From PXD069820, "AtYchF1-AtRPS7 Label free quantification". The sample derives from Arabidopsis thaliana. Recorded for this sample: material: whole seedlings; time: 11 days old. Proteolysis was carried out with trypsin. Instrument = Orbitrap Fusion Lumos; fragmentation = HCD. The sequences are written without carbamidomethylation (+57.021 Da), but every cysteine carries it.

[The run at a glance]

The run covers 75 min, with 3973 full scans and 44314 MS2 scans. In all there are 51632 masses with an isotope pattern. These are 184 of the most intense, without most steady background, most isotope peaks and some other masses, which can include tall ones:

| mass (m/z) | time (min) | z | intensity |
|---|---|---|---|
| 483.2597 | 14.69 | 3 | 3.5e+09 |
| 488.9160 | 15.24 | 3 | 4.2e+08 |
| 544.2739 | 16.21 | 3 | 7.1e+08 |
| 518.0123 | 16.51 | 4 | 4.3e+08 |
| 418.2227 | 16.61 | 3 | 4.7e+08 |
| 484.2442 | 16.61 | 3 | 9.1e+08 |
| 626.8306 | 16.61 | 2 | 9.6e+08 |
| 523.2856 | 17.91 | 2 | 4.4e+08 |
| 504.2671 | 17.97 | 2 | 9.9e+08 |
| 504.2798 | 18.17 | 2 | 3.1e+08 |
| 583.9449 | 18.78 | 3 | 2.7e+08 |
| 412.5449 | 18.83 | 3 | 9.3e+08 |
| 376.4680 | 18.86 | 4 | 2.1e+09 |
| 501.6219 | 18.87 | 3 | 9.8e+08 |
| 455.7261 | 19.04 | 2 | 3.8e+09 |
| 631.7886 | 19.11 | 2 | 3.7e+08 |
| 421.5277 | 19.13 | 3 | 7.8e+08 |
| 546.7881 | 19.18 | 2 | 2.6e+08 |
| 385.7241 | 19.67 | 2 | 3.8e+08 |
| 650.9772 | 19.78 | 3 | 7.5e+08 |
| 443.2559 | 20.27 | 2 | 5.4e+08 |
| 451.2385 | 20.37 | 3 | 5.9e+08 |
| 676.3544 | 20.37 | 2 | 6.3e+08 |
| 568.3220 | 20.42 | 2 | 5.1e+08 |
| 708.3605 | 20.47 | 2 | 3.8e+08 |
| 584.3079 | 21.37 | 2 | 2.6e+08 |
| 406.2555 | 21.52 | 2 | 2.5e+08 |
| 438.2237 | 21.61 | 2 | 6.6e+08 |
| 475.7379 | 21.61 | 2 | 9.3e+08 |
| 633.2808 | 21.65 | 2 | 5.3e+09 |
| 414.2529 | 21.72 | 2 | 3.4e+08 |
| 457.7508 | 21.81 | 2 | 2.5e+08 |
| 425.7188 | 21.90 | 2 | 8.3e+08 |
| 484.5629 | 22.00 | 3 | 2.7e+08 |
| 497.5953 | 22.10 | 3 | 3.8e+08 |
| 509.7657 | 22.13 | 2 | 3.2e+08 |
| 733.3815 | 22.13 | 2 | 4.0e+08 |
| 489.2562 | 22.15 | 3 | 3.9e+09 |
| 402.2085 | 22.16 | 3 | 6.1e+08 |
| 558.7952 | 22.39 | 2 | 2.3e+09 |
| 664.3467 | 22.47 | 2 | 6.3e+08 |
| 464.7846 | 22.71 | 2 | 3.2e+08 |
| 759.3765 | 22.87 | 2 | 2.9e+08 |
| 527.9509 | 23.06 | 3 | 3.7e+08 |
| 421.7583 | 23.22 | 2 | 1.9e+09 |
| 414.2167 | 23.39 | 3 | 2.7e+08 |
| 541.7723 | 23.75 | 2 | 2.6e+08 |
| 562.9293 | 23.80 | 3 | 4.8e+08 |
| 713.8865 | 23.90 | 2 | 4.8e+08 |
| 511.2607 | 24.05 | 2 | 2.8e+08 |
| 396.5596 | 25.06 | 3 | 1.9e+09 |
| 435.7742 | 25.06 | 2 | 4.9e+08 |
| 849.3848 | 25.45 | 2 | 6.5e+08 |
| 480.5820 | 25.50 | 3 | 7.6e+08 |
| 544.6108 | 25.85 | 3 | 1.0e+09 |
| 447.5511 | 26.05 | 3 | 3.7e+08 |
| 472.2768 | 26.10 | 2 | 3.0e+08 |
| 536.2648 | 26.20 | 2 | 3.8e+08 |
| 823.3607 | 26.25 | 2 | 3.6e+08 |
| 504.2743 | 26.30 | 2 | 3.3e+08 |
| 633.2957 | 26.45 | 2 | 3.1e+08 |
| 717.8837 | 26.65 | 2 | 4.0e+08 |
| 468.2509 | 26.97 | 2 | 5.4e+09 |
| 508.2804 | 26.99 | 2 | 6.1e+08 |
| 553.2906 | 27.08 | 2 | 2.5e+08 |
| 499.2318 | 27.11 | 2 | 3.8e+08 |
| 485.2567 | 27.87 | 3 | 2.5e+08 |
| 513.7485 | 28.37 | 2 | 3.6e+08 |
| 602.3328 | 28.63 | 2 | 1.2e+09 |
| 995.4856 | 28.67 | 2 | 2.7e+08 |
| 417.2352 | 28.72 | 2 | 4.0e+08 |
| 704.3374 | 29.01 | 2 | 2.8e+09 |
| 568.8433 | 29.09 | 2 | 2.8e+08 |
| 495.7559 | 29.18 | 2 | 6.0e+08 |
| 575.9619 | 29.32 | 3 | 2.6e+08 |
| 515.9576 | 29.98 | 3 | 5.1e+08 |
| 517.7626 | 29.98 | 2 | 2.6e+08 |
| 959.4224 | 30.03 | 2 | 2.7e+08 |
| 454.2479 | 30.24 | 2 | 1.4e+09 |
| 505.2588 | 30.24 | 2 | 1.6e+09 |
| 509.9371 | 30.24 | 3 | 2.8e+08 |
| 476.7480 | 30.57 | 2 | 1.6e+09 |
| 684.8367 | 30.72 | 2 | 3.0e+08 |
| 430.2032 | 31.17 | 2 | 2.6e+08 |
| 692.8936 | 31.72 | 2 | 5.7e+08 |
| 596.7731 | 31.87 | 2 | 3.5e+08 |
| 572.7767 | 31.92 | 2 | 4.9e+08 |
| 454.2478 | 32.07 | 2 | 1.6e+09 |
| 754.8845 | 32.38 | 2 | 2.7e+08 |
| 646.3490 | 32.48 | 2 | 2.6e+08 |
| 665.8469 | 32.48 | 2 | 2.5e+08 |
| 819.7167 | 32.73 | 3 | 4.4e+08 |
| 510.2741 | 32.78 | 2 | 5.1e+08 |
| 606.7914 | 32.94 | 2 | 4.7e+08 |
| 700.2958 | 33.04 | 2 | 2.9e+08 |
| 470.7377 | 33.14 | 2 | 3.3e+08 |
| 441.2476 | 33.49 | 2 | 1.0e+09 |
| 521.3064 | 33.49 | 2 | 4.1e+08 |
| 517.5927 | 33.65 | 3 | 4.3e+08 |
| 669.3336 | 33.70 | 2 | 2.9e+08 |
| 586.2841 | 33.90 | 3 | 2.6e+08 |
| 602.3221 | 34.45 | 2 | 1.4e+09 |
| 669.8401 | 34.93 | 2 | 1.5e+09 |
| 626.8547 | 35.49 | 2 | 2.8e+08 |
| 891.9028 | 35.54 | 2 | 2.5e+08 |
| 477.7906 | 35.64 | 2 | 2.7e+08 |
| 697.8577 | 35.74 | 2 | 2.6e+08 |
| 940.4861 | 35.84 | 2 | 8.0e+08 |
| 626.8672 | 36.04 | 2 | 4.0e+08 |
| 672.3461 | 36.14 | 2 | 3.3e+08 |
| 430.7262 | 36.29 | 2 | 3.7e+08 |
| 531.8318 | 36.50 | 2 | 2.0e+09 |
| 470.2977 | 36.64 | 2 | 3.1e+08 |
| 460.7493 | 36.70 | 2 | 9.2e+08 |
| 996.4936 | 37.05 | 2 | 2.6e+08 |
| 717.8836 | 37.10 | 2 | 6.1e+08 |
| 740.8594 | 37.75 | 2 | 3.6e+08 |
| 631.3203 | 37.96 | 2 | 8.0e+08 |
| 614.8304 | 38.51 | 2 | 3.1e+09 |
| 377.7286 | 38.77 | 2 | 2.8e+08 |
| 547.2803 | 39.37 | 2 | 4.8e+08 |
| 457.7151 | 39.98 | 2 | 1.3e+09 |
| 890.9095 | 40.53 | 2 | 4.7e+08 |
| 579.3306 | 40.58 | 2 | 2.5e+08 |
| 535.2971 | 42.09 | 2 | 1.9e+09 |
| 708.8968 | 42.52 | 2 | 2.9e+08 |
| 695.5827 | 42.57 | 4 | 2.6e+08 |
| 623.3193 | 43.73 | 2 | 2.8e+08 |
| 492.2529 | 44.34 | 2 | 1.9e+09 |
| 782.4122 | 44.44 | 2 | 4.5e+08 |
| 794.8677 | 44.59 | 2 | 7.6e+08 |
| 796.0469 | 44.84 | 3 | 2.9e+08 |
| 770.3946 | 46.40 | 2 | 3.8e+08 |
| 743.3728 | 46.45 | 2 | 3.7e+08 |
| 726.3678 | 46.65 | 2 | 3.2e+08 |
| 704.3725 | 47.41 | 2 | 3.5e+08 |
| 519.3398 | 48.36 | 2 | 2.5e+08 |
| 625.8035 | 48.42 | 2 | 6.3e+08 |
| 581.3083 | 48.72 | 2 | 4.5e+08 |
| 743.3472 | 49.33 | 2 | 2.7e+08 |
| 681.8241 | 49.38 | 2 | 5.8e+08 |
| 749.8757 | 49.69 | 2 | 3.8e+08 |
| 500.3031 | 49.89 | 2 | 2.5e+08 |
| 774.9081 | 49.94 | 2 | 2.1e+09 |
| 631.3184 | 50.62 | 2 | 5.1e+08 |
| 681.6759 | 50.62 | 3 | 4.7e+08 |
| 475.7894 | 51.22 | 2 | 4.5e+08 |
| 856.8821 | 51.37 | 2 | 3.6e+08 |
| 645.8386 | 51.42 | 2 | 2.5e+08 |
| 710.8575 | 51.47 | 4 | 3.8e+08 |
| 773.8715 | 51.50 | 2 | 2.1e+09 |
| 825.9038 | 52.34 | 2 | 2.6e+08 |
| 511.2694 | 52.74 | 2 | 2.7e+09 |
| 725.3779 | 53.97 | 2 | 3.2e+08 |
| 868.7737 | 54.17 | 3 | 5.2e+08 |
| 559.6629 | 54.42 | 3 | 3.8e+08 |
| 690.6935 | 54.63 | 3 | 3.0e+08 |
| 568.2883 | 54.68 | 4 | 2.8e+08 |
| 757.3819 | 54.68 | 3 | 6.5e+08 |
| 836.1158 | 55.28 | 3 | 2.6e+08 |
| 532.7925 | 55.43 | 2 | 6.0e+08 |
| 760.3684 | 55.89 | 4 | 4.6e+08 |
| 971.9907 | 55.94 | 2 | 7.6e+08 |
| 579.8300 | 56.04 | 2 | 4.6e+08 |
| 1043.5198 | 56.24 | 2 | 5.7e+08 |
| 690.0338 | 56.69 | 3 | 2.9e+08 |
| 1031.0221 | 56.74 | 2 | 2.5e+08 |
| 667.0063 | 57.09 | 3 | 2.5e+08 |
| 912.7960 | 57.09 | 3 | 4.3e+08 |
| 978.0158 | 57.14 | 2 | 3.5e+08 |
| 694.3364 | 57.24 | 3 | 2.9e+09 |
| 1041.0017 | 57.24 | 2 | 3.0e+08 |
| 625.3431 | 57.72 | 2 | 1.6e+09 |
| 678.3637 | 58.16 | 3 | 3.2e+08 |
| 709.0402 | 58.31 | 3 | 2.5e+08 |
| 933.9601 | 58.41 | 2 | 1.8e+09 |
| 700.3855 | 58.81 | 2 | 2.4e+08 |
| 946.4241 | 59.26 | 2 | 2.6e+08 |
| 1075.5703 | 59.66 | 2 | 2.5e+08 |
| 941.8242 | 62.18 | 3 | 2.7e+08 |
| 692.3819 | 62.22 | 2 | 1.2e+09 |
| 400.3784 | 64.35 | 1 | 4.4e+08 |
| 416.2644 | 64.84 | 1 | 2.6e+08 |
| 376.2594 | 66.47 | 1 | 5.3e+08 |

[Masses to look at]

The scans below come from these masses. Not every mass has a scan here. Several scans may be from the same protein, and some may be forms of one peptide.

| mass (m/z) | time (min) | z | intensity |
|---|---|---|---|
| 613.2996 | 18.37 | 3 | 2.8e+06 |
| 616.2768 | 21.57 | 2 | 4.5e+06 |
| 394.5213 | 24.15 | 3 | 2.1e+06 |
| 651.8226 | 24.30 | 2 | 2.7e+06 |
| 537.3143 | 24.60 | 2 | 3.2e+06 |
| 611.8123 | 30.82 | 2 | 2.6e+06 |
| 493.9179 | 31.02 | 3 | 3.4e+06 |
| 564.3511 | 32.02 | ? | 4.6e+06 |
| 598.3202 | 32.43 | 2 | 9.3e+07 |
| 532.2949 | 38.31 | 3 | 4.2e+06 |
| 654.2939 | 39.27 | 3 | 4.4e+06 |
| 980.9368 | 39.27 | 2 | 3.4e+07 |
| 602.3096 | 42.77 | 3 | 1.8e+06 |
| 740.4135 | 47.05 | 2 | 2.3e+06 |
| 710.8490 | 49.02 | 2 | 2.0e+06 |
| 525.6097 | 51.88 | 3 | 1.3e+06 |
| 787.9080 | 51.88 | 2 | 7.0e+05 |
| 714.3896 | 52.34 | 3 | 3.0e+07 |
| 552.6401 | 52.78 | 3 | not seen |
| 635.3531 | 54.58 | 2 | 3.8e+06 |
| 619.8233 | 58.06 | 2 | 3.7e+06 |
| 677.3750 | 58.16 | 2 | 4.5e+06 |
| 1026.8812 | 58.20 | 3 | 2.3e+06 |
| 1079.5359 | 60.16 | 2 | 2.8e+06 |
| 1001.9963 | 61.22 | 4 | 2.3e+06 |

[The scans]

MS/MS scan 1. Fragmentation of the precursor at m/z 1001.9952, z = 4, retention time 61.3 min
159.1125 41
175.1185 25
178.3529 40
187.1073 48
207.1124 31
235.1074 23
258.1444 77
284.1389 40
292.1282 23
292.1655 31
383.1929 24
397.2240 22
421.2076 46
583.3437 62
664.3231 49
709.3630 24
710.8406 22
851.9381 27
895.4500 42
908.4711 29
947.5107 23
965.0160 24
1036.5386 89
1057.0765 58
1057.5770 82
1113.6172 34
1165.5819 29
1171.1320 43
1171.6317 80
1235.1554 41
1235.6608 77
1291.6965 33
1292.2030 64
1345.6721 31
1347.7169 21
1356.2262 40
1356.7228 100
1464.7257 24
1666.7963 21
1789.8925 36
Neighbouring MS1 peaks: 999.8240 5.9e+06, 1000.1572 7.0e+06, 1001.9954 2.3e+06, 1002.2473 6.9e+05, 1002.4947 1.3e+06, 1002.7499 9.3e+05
First choice: SVAYQPWIWTAGNHEIDFVPDIGEIEPFKPFMNR at M+1
Chance of being right: 0.90
Protein: Fe(3+)-Zn(2+) purple acid phosphatase 12 (PAP12, Q38924)
Peak assignments: a2 at 159.1125 | y1 at 175.1185 | b2 at 187.1073 | b3 at 258.1444 | y4++ at 284.1389 | int. PDIG at 383.1929 | int. PWI at 397.2240 | b4 at 421.2076 | y5 at 664.3231 | y15++ at 895.4500 | y8 at 1036.5386 | y9 at 1165.5819 | y12 at 1464.7257 | y15 at 1789.8925

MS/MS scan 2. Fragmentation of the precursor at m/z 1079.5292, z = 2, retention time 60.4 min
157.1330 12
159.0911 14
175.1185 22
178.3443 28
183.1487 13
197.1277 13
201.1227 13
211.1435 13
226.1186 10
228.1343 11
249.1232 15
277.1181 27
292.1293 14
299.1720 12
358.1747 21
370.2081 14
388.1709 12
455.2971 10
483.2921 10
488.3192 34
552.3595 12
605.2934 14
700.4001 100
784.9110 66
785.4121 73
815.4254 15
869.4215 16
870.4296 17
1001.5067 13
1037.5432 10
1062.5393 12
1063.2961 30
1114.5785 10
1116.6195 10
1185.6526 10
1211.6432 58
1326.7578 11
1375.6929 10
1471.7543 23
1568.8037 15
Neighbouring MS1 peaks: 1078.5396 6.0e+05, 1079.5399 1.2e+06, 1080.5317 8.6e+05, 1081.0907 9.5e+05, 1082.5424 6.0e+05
First choice: FEEPSPPYPLWDPDSLIR
Chance of being right: 0.99
Protein: hypothetical protein (AT9943_LOCUS2717, A0A7G2E0N1)
Peak assignments: immonium W at 159.0911 | y1 at 175.1185 | int. PL-CO at 183.1487 | int. SL at 201.1227 | int. PL at 211.1435 | a2 at 249.1232 | b2 at 277.1181 | int. PPY at 358.1747 | y4 at 488.3192 | y6 at 700.4001 | y13++ at 784.9110 | y13++ isotope at 785.4121 | y7 at 815.4254 | y8 at 1001.5067 | y9 at 1114.5785 | y10 at 1211.6432 | y12 at 1471.7543 | y13 at 1568.8037

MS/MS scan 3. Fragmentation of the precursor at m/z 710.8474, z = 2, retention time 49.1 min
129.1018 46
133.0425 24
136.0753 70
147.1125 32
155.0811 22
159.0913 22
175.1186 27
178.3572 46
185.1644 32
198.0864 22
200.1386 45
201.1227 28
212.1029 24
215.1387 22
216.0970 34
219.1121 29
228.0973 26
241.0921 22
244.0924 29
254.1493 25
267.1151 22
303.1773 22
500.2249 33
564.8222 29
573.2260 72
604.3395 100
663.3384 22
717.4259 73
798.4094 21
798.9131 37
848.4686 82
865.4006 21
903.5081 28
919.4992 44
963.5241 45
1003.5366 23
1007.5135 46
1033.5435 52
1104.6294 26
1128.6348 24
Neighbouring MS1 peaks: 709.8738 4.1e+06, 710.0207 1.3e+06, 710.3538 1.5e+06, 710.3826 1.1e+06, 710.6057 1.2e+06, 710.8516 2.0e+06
First choice: [Carbamyl]-TNENAMISTLAGR
Chance of being right: 0.85
Protein: 12S seed storage protein CRC (CRC, Q96318)
Peak assignments: y1 at 175.1186 | b2-H2O at 241.0921 | y3 at 303.1773 | b5 at 573.2260 | y6 at 604.3395 | y7 at 717.4259 | y8 at 848.4686 | y9 at 919.4992 | y10 at 1033.5435

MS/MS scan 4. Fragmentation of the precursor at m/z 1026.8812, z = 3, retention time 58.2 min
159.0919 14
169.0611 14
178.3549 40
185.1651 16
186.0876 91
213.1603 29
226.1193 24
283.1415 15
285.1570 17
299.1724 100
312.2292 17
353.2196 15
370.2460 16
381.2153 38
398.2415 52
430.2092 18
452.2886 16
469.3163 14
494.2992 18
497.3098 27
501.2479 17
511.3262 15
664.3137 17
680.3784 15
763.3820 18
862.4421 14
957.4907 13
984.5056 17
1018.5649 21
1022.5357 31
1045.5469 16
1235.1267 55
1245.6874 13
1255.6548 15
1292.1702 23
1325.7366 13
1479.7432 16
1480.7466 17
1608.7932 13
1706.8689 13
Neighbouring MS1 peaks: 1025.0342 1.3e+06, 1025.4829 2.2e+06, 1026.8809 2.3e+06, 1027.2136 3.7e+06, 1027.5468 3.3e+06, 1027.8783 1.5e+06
First choice: GQLVVIPQGFAYVVQSHGNKFEWISFK
Chance of being right: 0.90
Protein: 12S seed storage protein CRC (CRC, Q96318)
Peak assignments: immonium W at 159.0919 | b2-NH3 at 169.0611 | int. LV-CO at 185.1651 | b2 at 186.0876 | int. LV at 213.1603 | int. PQ at 226.1193 | int. PQG at 283.1415 | b3 at 299.1724 | int. LVV at 312.2292 | a4 at 370.2460 | y3 at 381.2153 | b4 at 398.2415 | int. PQGF at 430.2092 | a5 at 469.3163 | y4 at 494.2992 | b5 at 497.3098 | int. PQGFA at 501.2479 | int. PQGFAY at 664.3137 | y5 at 680.3784 | y21++ at 1235.1267 | y10 at 1255.6548 | y12 at 1479.7432 | y12 isotope at 1480.7466 | y14 at 1706.8689

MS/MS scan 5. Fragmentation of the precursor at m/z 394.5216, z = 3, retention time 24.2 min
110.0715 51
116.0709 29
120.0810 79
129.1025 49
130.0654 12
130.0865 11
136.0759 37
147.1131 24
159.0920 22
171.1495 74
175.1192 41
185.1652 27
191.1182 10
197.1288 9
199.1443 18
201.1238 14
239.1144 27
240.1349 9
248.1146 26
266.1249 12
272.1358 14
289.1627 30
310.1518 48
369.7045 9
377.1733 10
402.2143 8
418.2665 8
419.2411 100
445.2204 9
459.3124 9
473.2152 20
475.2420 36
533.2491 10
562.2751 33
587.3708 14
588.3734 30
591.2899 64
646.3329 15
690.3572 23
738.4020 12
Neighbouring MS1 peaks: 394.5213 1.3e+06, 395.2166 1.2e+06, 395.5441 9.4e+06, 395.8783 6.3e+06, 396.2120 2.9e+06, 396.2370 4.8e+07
First choice: THAYFSWNR
Chance of being right: 0.99
Protein: Fe(3+)-Zn(2+) purple acid phosphatase 12 (PAP12, Q38924)
Peak assignments: immonium H at 110.0715 | immonium F at 120.0810 | immonium Y at 136.0759 | immonium W at 159.0920 | y1 at 175.1192 | b2 at 239.1144 | y2-NH3 at 272.1358 | y2 at 289.1627 | b3 at 310.1518 | a4 at 445.2204 | b4 at 473.2152 | y3 at 475.2420 | y4 at 562.2751

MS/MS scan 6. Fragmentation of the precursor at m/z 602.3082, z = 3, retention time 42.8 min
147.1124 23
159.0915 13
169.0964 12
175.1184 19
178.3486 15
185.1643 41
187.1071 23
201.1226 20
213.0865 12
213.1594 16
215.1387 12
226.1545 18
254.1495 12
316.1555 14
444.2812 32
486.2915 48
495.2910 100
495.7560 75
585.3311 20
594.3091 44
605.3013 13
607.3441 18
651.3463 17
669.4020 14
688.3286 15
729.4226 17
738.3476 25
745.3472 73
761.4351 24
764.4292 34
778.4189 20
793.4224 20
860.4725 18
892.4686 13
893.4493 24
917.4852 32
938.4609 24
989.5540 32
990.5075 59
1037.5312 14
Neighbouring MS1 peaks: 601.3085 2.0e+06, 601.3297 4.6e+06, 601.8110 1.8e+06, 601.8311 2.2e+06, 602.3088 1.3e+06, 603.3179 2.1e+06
First choice: GKFDAVLDTIGGPETER
Chance of being right: 0.90
Protein: Zinc-binding dehydrogenase, putative (Q8LBA4)
Peak assignments: b2-NH3 at 169.0964 | y1 at 175.1184 | y5++ at 316.1555 | y11++ at 594.3091 | y6 at 688.3286 | y7 at 745.3472

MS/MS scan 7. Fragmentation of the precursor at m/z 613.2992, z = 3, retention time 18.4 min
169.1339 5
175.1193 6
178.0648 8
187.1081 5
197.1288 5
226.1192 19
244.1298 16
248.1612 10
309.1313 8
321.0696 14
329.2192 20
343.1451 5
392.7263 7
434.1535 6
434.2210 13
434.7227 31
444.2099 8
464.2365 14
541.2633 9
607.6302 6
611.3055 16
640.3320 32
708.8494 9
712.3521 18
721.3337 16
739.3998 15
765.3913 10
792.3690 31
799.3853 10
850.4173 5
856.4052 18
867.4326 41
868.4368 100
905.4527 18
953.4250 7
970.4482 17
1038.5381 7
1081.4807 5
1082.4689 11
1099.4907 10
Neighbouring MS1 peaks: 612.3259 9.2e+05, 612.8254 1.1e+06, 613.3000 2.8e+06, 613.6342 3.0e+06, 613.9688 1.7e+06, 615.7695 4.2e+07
First choice: AKDEPVVENGSTFSETK
Chance of being right: 0.99
Protein: Acyl-CoA-binding domain-containing protein 4 (ACBP4, Q9MA55)
Peak assignments: int. PV-CO at 169.1339 | int. PV at 197.1288 | int. KD at 244.1298 | y2 at 248.1612 | b8++ at 434.7227 | b4 at 444.2099 | y4 at 464.2365 | b5 at 541.2633 | precursor-NH3+++ at 607.6302 | y5 at 611.3055 | b6 at 640.3320 | y6 at 712.3521 | b7 at 739.3998 | y7 at 799.3853 | y8 at 856.4052 | b8 at 868.4368 | y9-NH3 at 953.4250 | y9 at 970.4482 | y10-H2O at 1081.4807 | y10-NH3 at 1082.4689 | y10 at 1099.4907

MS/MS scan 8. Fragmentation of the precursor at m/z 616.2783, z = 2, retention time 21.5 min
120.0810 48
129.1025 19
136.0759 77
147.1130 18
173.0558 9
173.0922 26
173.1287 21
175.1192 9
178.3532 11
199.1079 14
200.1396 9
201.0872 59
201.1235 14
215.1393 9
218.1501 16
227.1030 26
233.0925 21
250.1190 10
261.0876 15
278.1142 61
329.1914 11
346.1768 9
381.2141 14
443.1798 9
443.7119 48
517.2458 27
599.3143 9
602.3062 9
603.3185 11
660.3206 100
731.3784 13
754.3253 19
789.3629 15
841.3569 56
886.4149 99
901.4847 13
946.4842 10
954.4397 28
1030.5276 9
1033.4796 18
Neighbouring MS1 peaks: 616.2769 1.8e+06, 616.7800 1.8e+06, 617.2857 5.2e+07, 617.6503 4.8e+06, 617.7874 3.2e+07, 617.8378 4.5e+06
First choice: YNISEEDYAK
Chance of being right: 0.99
Protein: Tubulin-folding cofactor B (TFCB, Q67Z52)
Peak assignments: y1-H2O at 129.1025 | immonium Y at 136.0759 | y1 at 147.1130 | y2-H2O at 200.1396 | y2-NH3 at 201.1235 | y2 at 218.1501 | a2 at 250.1190 | b2-NH3 at 261.0876 | b2 at 278.1142 | y3 at 381.2141 | y6 at 754.3253 | y7 at 841.3569 | y8 at 954.4397
Likely co-fragmented peptide: SLEGLQSNVQR, charge 2, m/z 615.83; its peaks: y1 at 175.1192 | y5 at 603.3185 | y6 at 731.3784 | y8 at 901.4847 | y9 at 1030.5276

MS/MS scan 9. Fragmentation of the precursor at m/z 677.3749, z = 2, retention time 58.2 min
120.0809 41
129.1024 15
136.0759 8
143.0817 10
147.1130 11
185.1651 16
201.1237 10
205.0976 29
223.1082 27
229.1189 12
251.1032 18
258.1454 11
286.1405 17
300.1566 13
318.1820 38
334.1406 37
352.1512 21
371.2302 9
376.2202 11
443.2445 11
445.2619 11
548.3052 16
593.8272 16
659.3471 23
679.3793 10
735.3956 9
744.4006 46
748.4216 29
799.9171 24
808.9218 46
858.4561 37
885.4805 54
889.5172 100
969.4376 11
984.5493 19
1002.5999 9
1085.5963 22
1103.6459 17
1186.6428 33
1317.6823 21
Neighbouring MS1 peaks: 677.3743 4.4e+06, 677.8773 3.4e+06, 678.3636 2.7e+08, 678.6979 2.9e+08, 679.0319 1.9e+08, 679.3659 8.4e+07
First choice: SYTLPILEYVR
Chance of being right: 0.85
Protein: 12S seed storage protein CRC (CRC, Q96318)
Peak assignments: immonium Y at 136.0759 | a2 at 223.1082 | b2 at 251.1032 | b3-H2O at 334.1406 | b3 at 352.1512 | y7++ at 445.2619 | y5 at 679.3793 | y7 at 889.5172 | y8 at 1002.5999 | y9 at 1103.6459

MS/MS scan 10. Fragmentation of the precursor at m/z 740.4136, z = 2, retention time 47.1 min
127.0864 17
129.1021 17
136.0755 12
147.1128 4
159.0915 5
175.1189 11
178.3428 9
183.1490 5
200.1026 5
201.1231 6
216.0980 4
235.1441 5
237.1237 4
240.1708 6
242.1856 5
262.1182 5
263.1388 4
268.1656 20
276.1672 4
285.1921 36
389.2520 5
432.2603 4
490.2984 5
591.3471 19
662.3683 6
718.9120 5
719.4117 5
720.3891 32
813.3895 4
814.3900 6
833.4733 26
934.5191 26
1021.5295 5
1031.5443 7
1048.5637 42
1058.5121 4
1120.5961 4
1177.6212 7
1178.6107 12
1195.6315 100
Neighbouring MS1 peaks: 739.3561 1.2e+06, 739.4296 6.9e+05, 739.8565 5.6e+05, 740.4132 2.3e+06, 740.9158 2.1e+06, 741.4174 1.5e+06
First choice: [Carbamyl]-IKFNTLETTLTR
Chance of being right: 0.75
Other possibilities: IK[Carbamyl]FNTLETTLTR, probability 0.10
The doubt is over which residue is modified.
Protein: 12S seed storage protein CRC (CRC, Q96318)
Peak assignments, taking the likeliest candidate: a1 at 129.1021 | y1 at 175.1189 | int. NT at 216.0980 | int. FN at 262.1182 | b2-NH3 at 268.1656 | y2 at 276.1672 | b2 at 285.1921 | y3 at 389.2520 | b3 at 432.2603 | y4 at 490.2984 | y5 at 591.3471 | y11++ at 662.3683 | y6 at 720.3891 | y7 at 833.4733 | y8 at 934.5191 | y9-NH3 at 1031.5443 | y9 at 1048.5637 | y10-H2O at 1177.6212 | y10-NH3 at 1178.6107 | y10 at 1195.6315

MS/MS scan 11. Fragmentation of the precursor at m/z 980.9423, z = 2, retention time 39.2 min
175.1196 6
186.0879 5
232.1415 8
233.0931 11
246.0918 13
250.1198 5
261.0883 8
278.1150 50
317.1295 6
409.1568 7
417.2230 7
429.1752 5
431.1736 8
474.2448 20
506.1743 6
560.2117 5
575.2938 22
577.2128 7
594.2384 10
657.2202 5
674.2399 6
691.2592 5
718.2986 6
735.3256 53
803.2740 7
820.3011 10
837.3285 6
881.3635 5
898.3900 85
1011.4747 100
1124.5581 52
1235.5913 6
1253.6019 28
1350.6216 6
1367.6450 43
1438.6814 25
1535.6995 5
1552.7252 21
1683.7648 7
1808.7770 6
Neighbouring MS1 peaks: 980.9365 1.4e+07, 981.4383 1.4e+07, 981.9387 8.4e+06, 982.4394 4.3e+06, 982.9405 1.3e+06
First choice: YNMNANEILYCTGGQGR
Chance of being right: 0.90
Protein: 12S seed storage protein CRC (CRC, Q96318)
Peak assignments: y1 at 175.1196 | int. NA at 186.0879 | y2 at 232.1415 | int. NM at 246.0918 | a2 at 250.1198 | b2-NH3 at 261.0883 | b2 at 278.1150 | int. MNA at 317.1295 | b3 at 409.1568 | y4 at 417.2230 | int. NANE at 429.1752 | int. NMNA at 431.1736 | y5 at 474.2448 | b4-NH3 at 506.1743 | y6 at 575.2938 | b5-NH3 at 577.2128 | b5 at 594.2384 | b6-NH3 at 691.2592 | y7-NH3 at 718.2986 | y7 at 735.3256 | b7-NH3 at 820.3011 | b7 at 837.3285 | y8-NH3 at 881.3635 | y8 at 898.3900 | y9 at 1011.4747 | y10 at 1124.5581 | y11-H2O at 1235.5913 | y11 at 1253.6019 | y12-NH3 at 1350.6216 | y12 at 1367.6450 | y13 at 1438.6814 | y14-NH3 at 1535.6995 | y14 at 1552.7252 | y15 at 1683.7648

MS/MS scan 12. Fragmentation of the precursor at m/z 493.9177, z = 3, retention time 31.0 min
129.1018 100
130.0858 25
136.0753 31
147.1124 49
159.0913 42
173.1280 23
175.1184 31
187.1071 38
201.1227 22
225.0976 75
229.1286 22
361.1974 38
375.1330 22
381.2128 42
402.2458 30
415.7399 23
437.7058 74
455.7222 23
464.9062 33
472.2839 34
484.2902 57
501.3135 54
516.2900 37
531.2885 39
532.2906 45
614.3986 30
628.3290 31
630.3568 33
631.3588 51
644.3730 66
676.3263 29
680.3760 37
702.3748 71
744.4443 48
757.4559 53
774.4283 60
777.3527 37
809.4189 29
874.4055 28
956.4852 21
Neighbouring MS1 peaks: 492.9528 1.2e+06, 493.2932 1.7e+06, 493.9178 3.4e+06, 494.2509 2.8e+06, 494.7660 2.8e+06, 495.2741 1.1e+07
First choice: SHGNKFEWISFK
Chance of being right: 0.99
Protein: 12S seed storage protein CRC (CRC, Q96318)
Peak assignments: y1-H2O at 129.1018 | y1-NH3 at 130.0858 | y1 at 147.1124 | immonium W at 159.0913 | b2 at 225.0976 | y3 at 381.2128 | y11+++ at 464.9062 | y10++ at 628.3290 | y5 at 680.3760 | y6 at 809.4189 | y7 at 956.4852

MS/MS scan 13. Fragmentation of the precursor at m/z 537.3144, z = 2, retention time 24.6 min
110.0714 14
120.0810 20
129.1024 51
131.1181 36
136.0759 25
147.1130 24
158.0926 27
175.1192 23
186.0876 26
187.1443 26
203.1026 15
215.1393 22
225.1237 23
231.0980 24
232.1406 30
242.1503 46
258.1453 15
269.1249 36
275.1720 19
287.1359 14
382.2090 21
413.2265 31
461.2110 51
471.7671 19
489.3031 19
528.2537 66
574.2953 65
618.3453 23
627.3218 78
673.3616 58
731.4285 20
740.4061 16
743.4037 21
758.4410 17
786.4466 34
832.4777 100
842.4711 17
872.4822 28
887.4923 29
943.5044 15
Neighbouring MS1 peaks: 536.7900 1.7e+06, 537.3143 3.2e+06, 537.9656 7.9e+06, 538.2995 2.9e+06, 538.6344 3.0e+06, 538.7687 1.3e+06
First choice: LQTLETLQK
Chance of being right: 0.99
Protein: Acyl-CoA-binding domain-containing protein 4 (ACBP4, Q9MA55)
Peak assignments: y1-H2O at 129.1024 | y1 at 147.1130 | b2-NH3 at 225.1237 | b2 at 242.1503 | y2-NH3 at 258.1453 | y2 at 275.1720 | y8-H2O++ at 471.7671 | y4 at 489.3031 | y5 at 618.3453 | y6 at 731.4285 | y7 at 832.4777 | y8-NH3 at 943.5044
Likely co-fragmented peptide: NATLVLGGDGR, charge 2, m/z 536.79; its peaks: y1 at 175.1192 | b2 at 186.0876 | y2 at 232.1406 | b3 at 287.1359 | y5 at 461.2110 | y6 at 574.2953 | y7 at 673.3616 | y8 at 786.4466 | y9 at 887.4923

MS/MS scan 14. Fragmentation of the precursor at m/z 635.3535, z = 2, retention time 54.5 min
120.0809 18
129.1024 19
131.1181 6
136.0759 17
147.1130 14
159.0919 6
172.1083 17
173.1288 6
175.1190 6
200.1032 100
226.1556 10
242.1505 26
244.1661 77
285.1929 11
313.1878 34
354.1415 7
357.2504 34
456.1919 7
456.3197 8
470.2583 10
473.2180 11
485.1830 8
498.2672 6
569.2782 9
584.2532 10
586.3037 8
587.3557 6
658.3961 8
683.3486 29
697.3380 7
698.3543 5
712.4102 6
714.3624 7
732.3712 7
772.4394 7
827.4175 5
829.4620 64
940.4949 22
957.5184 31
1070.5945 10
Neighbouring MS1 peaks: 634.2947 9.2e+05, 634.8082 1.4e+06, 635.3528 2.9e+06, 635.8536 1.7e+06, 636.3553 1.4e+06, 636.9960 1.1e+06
First choice: [Carbamyl]-GVLQGNAMVLPK
Chance of being right: 0.90
Protein: 12S seed storage protein CRC (CRC, Q96318)
Peak assignments: y1-H2O at 129.1024 | y1 at 147.1130 | a2 at 172.1083 | b2 at 200.1032 | y2-H2O at 226.1556 | int. LQ at 242.1505 | y2 at 244.1661 | a3 at 285.1929 | b3 at 313.1878 | y3 at 357.2504 | y4 at 456.3197 | b5 at 498.2672 | y5 at 587.3557 | y6 at 658.3961 | b7 at 683.3486 | y7 at 772.4394 | y8 at 829.4620 | y9-NH3 at 940.4949 | y9 at 957.5184 | y10 at 1070.5945

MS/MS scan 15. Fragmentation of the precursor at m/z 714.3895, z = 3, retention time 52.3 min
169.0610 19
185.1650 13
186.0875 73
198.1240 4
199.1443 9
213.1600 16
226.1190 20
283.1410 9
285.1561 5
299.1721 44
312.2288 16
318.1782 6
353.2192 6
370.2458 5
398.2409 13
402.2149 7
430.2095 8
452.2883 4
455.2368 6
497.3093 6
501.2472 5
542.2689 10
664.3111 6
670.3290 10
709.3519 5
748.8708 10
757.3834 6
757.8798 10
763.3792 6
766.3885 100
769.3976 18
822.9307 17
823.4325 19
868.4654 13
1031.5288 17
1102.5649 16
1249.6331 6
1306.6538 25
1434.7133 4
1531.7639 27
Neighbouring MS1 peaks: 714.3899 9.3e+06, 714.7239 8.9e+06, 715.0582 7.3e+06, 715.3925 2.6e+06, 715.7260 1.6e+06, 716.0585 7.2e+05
Relative to scan 4, this peptide measures about 937.48 Da lighter. Shared peaks include that scan's b2, b3, b4 and b5. Shifted by that mass, divided by the ion's charge: scan 4's y10 to 318.1782 (y3 here), y12 to 542.2689 (y5 here), y14 to 769.3976 (y7 here), y21++ to 766.3885 (y14++ here).
First choice: GQLVVIPQGFAYVVQSHGNK
Chance of being right: 0.99
Protein: 12S seed storage protein CRC (CRC, Q96318)
Peak assignments: b2-NH3 at 169.0610 | int. LV-CO at 185.1650 | b2 at 186.0875 | int. PQ-CO at 198.1240 | int. VV at 199.1443 | int. LV at 213.1600 | int. PQ at 226.1190 | int. PQG at 283.1410 | b3 at 299.1721 | int. LVV at 312.2288 | y3 at 318.1782 | a4 at 370.2458 | b4 at 398.2409 | int. PQGF at 430.2095 | y4 at 455.2368 | b5 at 497.3093 | int. PQGFA at 501.2472 | y5 at 542.2689 | int. PQGFAY at 664.3111 | y6 at 670.3290 | y13-NH3++ at 709.3519 | y14-H2O++ at 757.3834 | y14-NH3++ at 757.8798 | y14++ at 766.3885 | y7 at 769.3976 | y15++ at 822.9307 | y15++ isotope at 823.4325 | y8 at 868.4654 | y9 at 1031.5288 | y10 at 1102.5649 | y11 at 1249.6331 | y12 at 1306.6538 | y13 at 1434.7133 | y14 at 1531.7639

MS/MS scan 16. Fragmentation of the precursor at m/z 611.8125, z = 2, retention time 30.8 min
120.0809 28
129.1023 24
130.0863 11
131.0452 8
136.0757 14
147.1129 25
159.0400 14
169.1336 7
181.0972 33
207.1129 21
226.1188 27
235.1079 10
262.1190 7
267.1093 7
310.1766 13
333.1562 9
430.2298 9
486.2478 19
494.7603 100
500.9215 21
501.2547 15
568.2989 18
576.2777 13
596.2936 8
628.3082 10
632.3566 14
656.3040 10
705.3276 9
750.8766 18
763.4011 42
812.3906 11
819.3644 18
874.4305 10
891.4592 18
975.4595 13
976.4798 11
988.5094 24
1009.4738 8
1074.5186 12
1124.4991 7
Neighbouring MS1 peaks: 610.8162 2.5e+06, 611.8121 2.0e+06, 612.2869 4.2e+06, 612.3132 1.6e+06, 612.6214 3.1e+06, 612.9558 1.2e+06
First choice: FSPQMSVEAVK
Chance of being right: 0.99
Protein: Tubulin-folding cofactor B (TFCB, Q67Z52)
Peak assignments: immonium F at 120.0809 | y1-H2O at 129.1023 | y1-NH3 at 130.0863 | y1 at 147.1129 | a2 at 207.1129 | int. PQ at 226.1188 | b2 at 235.1079 | y9-NH3++ at 486.2478 | y9++ at 494.7603 | y6 at 632.3566 | y7 at 763.4011 | y8-NH3 at 874.4305 | y8 at 891.4592 | y9 at 988.5094

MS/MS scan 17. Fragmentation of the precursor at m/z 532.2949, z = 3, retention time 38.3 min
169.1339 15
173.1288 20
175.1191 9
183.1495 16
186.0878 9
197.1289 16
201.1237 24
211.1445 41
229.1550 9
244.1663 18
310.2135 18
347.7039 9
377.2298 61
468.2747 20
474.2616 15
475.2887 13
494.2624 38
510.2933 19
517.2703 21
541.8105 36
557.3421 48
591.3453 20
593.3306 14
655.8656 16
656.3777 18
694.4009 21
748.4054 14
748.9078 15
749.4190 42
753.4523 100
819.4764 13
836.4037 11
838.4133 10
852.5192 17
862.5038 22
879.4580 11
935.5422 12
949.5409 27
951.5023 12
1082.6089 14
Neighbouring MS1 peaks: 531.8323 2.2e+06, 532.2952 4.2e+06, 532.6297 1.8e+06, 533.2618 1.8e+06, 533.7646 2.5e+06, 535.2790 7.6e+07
First choice: VGQEVFGALHPTALR
Chance of being right: 0.99
Protein: Zinc-binding dehydrogenase, putative (Q8LBA4)
Peak assignments: y1 at 175.1191 | y6++ at 347.7039 | y9++ at 468.2747 | y10++ at 541.8105 | y5 at 557.3421 | y11++ at 591.3453 | y12++ at 655.8656 | y6 at 694.4009 | y14++ at 748.4054 | y14++ isotope at 748.9078 | y9 at 935.5422 | y10 at 1082.6089

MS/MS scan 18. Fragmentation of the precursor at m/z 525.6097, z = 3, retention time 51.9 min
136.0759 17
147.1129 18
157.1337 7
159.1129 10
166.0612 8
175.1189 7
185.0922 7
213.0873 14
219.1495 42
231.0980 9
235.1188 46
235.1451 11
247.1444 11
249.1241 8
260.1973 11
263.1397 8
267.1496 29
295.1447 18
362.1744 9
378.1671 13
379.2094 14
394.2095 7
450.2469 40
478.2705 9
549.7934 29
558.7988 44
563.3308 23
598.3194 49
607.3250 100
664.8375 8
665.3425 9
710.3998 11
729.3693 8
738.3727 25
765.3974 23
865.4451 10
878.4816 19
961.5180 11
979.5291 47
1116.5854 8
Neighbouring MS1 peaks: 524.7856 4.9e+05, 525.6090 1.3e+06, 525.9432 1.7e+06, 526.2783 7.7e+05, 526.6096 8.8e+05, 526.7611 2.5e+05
First choice: VFDPHTITWSMLK
Chance of being right: 0.90
Protein: Acyl-CoA-binding domain-containing protein 4 (ACBP4, Q9MA55)
Peak assignments: y1 at 147.1129 | int. DP-CO at 185.0922 | int. DP at 213.0873 | a2 at 219.1495 | int. PH at 235.1188 | b2 at 247.1444 | y2 at 260.1973 | b3 at 362.1744 | y4 at 478.2705 | y9-H2O++ at 549.7934 | y9++ at 558.7988 | y10-H2O++ at 598.3194 | y10++ at 607.3250 | y11++ at 664.8375 | y11++ isotope at 665.3425 | y12-H2O++ at 729.3693 | y12++ at 738.3727 | y6 at 765.3974 | y7 at 878.4816 | y8-H2O at 961.5180 | y8 at 979.5291 | y9 at 1116.5854

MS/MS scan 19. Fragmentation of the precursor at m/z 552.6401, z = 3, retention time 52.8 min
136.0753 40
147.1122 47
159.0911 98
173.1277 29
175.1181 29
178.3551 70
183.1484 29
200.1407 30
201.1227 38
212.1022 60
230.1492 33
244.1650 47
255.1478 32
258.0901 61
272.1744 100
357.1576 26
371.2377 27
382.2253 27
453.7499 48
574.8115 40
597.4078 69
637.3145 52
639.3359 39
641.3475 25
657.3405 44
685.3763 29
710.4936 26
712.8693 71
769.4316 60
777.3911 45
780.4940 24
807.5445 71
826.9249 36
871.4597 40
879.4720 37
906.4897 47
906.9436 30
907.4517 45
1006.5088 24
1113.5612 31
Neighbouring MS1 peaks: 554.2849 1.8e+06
First choice: TKLSIEDVEHLLMK
Chance of being right: 0.90
Protein: 26S proteasome non-ATPase regulatory subunit 13 homolog A (RPN9A, Q8RWF0) (or a close relative)
Peak assignments: y1 at 147.1122 | b2 at 230.1492 | b5++ at 272.1744 | y11++ at 657.3405 | y9 at 1113.5612

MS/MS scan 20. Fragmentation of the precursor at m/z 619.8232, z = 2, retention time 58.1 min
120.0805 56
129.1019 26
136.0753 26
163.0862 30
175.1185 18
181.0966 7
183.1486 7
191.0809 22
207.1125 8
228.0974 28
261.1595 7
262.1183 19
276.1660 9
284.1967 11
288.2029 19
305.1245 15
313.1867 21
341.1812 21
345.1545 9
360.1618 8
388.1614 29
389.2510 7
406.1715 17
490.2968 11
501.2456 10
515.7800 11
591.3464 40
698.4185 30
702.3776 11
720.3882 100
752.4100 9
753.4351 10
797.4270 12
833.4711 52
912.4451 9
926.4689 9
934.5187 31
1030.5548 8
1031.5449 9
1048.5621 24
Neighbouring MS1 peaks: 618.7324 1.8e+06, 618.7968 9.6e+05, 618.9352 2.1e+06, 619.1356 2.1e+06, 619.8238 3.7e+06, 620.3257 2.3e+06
First choice: [Carbamyl]-FNTLETTLTR
Chance of being right: 0.90
Protein: 12S seed storage protein CRC (CRC, Q96318)
Peak assignments: immonium F at 120.0805 | a1 at 163.0862 | y1 at 175.1185 | b1 at 191.0809 | y2 at 276.1660 | b2 at 305.1245 | b3-H2O at 388.1614 | y3 at 389.2510 | b3 at 406.1715 | y4 at 490.2968 | b4-H2O at 501.2456 | y9-H2O++ at 515.7800 | y5 at 591.3464 | y6-H2O at 702.3776 | y6 at 720.3882 | y7 at 833.4711 | y8 at 934.5187 | y9-H2O at 1030.5548 | y9 at 1048.5621

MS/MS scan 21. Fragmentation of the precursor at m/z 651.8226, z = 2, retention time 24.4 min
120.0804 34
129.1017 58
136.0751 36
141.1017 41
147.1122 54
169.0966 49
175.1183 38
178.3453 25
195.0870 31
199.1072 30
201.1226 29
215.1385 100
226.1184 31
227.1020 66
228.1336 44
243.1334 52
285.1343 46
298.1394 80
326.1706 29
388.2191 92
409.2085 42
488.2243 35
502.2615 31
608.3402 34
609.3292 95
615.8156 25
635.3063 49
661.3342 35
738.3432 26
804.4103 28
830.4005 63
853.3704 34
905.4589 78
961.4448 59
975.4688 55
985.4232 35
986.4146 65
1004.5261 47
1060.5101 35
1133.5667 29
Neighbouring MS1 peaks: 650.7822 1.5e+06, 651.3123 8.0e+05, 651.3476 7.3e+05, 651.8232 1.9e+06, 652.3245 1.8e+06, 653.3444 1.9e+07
First choice: EIVMDNVNPGSK
Chance of being right: 0.99
Protein: Acyl-CoA-binding domain-containing protein 4 (ACBP4, Q9MA55)
Peak assignments: y1-H2O at 129.1017 | y1 at 147.1122 | a2 at 215.1385 | b2 at 243.1334 | y4 at 388.2191 | y5 at 502.2615 | y8 at 830.4005 | y9 at 961.4448 | y10 at 1060.5101

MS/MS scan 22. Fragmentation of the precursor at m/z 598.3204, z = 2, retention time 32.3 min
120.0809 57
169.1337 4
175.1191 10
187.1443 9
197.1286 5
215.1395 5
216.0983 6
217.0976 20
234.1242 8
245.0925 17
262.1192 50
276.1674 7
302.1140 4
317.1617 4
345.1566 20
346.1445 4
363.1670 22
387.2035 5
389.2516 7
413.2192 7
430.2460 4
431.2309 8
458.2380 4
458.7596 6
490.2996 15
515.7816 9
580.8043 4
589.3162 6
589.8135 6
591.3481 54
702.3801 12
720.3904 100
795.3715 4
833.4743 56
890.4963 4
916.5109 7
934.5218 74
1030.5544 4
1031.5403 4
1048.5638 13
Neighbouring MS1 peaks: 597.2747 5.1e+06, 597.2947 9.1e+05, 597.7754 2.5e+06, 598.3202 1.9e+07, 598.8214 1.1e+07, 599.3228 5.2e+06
Relative to scan 20, the neutral mass is about 43.01 Da lighter. Shared peaks include scan 20's y2, y3, y4, y5, y6, y7, y8 and y9. Shifted by that mass: that scan's b2 to 262.1192, b3 to 363.1670.
First choice: FNTLETTLTR
Chance of being right: 0.99
Protein: 12S seed storage protein CRC (CRC, Q96318)
Peak assignments: immonium F at 120.0809 | y1 at 175.1191 | int. TL-CO at 187.1443 | int. TL-H2O at 197.1286 | int. TL at 215.1395 | int. NT at 216.0983 | a2 at 234.1242 | b2-NH3 at 245.0925 | b2 at 262.1192 | y2 at 276.1674 | b3-H2O at 345.1566 | b3-NH3 at 346.1445 | b3 at 363.1670 | y3 at 389.2516 | b4-H2O at 458.2380 | y8-H2O++ at 458.7596 | y4 at 490.2996 | y9-H2O++ at 515.7816 | precursor-H2O++ at 589.3162 | precursor-NH3++ at 589.8135 | y5 at 591.3481 | y6-H2O at 702.3801 | y6 at 720.3904 | y7 at 833.4743 | y8-H2O at 916.5109 | y8 at 934.5218 | y9-H2O at 1030.5544 | y9-NH3 at 1031.5403 | y9 at 1048.5638

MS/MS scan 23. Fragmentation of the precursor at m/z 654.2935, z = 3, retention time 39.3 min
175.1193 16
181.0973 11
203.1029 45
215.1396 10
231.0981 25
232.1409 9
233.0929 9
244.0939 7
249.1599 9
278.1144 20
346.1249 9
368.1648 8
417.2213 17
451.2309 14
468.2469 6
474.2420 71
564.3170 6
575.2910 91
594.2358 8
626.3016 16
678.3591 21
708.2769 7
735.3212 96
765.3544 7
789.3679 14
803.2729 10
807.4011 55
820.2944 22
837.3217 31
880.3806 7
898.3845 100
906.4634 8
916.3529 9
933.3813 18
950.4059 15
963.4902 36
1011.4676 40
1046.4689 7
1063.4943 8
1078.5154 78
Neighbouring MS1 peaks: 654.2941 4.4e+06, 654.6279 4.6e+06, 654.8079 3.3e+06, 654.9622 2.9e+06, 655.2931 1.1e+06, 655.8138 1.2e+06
Same neutral mass as scan 11, in a different charge state and at about the same time. Recurring here: that scan's y1, y2, y4, y5, y6, y7, y8 and y9.
First choice: YNMNANEILYCTGGQGR
Chance of being right: 0.99
Protein: 12S seed storage protein CRC (CRC, Q96318)
Peak assignments: y1 at 175.1193 | y2 at 232.1409 | int. NE at 244.0939 | b2 at 278.1144 | y7++ at 368.1648 | y4 at 417.2213 | y5 at 474.2420 | y6 at 575.2910 | b5 at 594.2358 | b6 at 708.2769 | y7 at 735.3212 | b7-NH3 at 820.2944 | b7 at 837.3217 | y8-H2O at 880.3806 | y8 at 898.3845 | b8-NH3 at 933.3813 | b8 at 950.4059 | y9 at 1011.4676 | b9-NH3 at 1046.4689 | b9 at 1063.4943
Likely co-fragmented peptide: TEDGVENLFER, charge 2, m/z 654.81; its peaks: b2 at 231.0981 | b3 at 346.1249 | y3 at 451.2309 | y4 at 564.3170 | y5 at 678.3591 | y6 at 807.4011 | y7 at 906.4634 | y8 at 963.4902 | y9 at 1078.5154

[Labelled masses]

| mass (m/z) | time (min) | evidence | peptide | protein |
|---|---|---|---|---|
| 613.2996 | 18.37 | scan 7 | AKDEPVVENGSTFSETK | ACBP4 |
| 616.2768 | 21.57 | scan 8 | YNISEEDYAK | TFCB |
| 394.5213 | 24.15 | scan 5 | THAYFSWNR | PAP12 |
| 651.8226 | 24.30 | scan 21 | EIVMDNVNPGSK | ACBP4 |
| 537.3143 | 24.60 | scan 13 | LQTLETLQK | ACBP4 |
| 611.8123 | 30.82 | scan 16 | FSPQMSVEAVK | TFCB |
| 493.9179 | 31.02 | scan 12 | SHGNKFEWISFK | CRC |
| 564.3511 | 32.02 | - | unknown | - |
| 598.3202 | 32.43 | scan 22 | FNTLETTLTR | CRC |
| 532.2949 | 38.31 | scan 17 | VGQEVFGALHPTALR | Zinc-binding dehydrogenase, putative (Q8LBA4) |
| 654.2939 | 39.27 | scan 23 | YNMNANEILYCTGGQGR | CRC |
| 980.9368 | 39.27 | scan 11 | YNMNANEILYCTGGQGR | CRC |
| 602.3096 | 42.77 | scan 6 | GKFDAVLDTIGGPETER | Zinc-binding dehydrogenase, putative (Q8LBA4) |
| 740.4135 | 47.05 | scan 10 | [Carbamyl]-IKFNTLETTLTR (site uncertain) | CRC |
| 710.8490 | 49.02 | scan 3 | [Carbamyl]-TNENAMISTLAGR | CRC |
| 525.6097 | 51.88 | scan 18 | VFDPHTITWSMLK | ACBP4 |
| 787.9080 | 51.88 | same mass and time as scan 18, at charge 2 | VFDPHTITWSMLK | ACBP4 |
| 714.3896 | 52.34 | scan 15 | GQLVVIPQGFAYVVQSHGNK | CRC |
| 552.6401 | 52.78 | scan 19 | TKLSIEDVEHLLMK | RPN9A (or a close relative) |
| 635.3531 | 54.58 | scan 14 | [Carbamyl]-GVLQGNAMVLPK | CRC |
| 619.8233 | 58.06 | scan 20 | [Carbamyl]-FNTLETTLTR | CRC |
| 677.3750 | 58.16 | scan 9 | SYTLPILEYVR | CRC |
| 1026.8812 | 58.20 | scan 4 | GQLVVIPQGFAYVVQSHGNKFEWISFK | CRC |
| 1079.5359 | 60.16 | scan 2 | FEEPSPPYPLWDPDSLIR | hypothetical protein (A0A7G2E0N1) |
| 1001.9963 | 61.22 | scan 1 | SVAYQPWIWTAGNHEIDFVPDIGEIEPFKPFMNR at M+1 | PAP12 |

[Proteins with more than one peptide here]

- Scans 1 and 5: 2 peptides of Fe(3+)-Zn(2+) purple acid phosphatase 12 (PAP12, Q38924). These scans cover residues 222-255 and 431-439 of its 469 residues.
- Scans 3, 4, 9, 10, 11, 12, 14, 15, 20, 22 and 23: 9 peptides of 12S seed storage protein CRC (CRC, Q96318). These scans cover residues 369-379, 385-413, 432-471 and 497-508 of its 524 residues.
- Scans 6 and 17: 2 peptides of Zinc-binding dehydrogenase, putative (Q8LBA4). These scans cover residues 115-129 and 239-255 of its 366 residues.
- Scans 7, 13, 18 and 21: 4 peptides of Acyl-CoA-binding domain-containing protein 4 (ACBP4, Q9MA55). These scans cover residues 124-140, 274-286, 527-538 and 617-625 of its 668 residues.
- Scans 8 and 16: 2 peptides of Tubulin-folding cofactor B (TFCB, Q67Z52). These scans cover residues 32-42 and 114-123 of its 243 residues.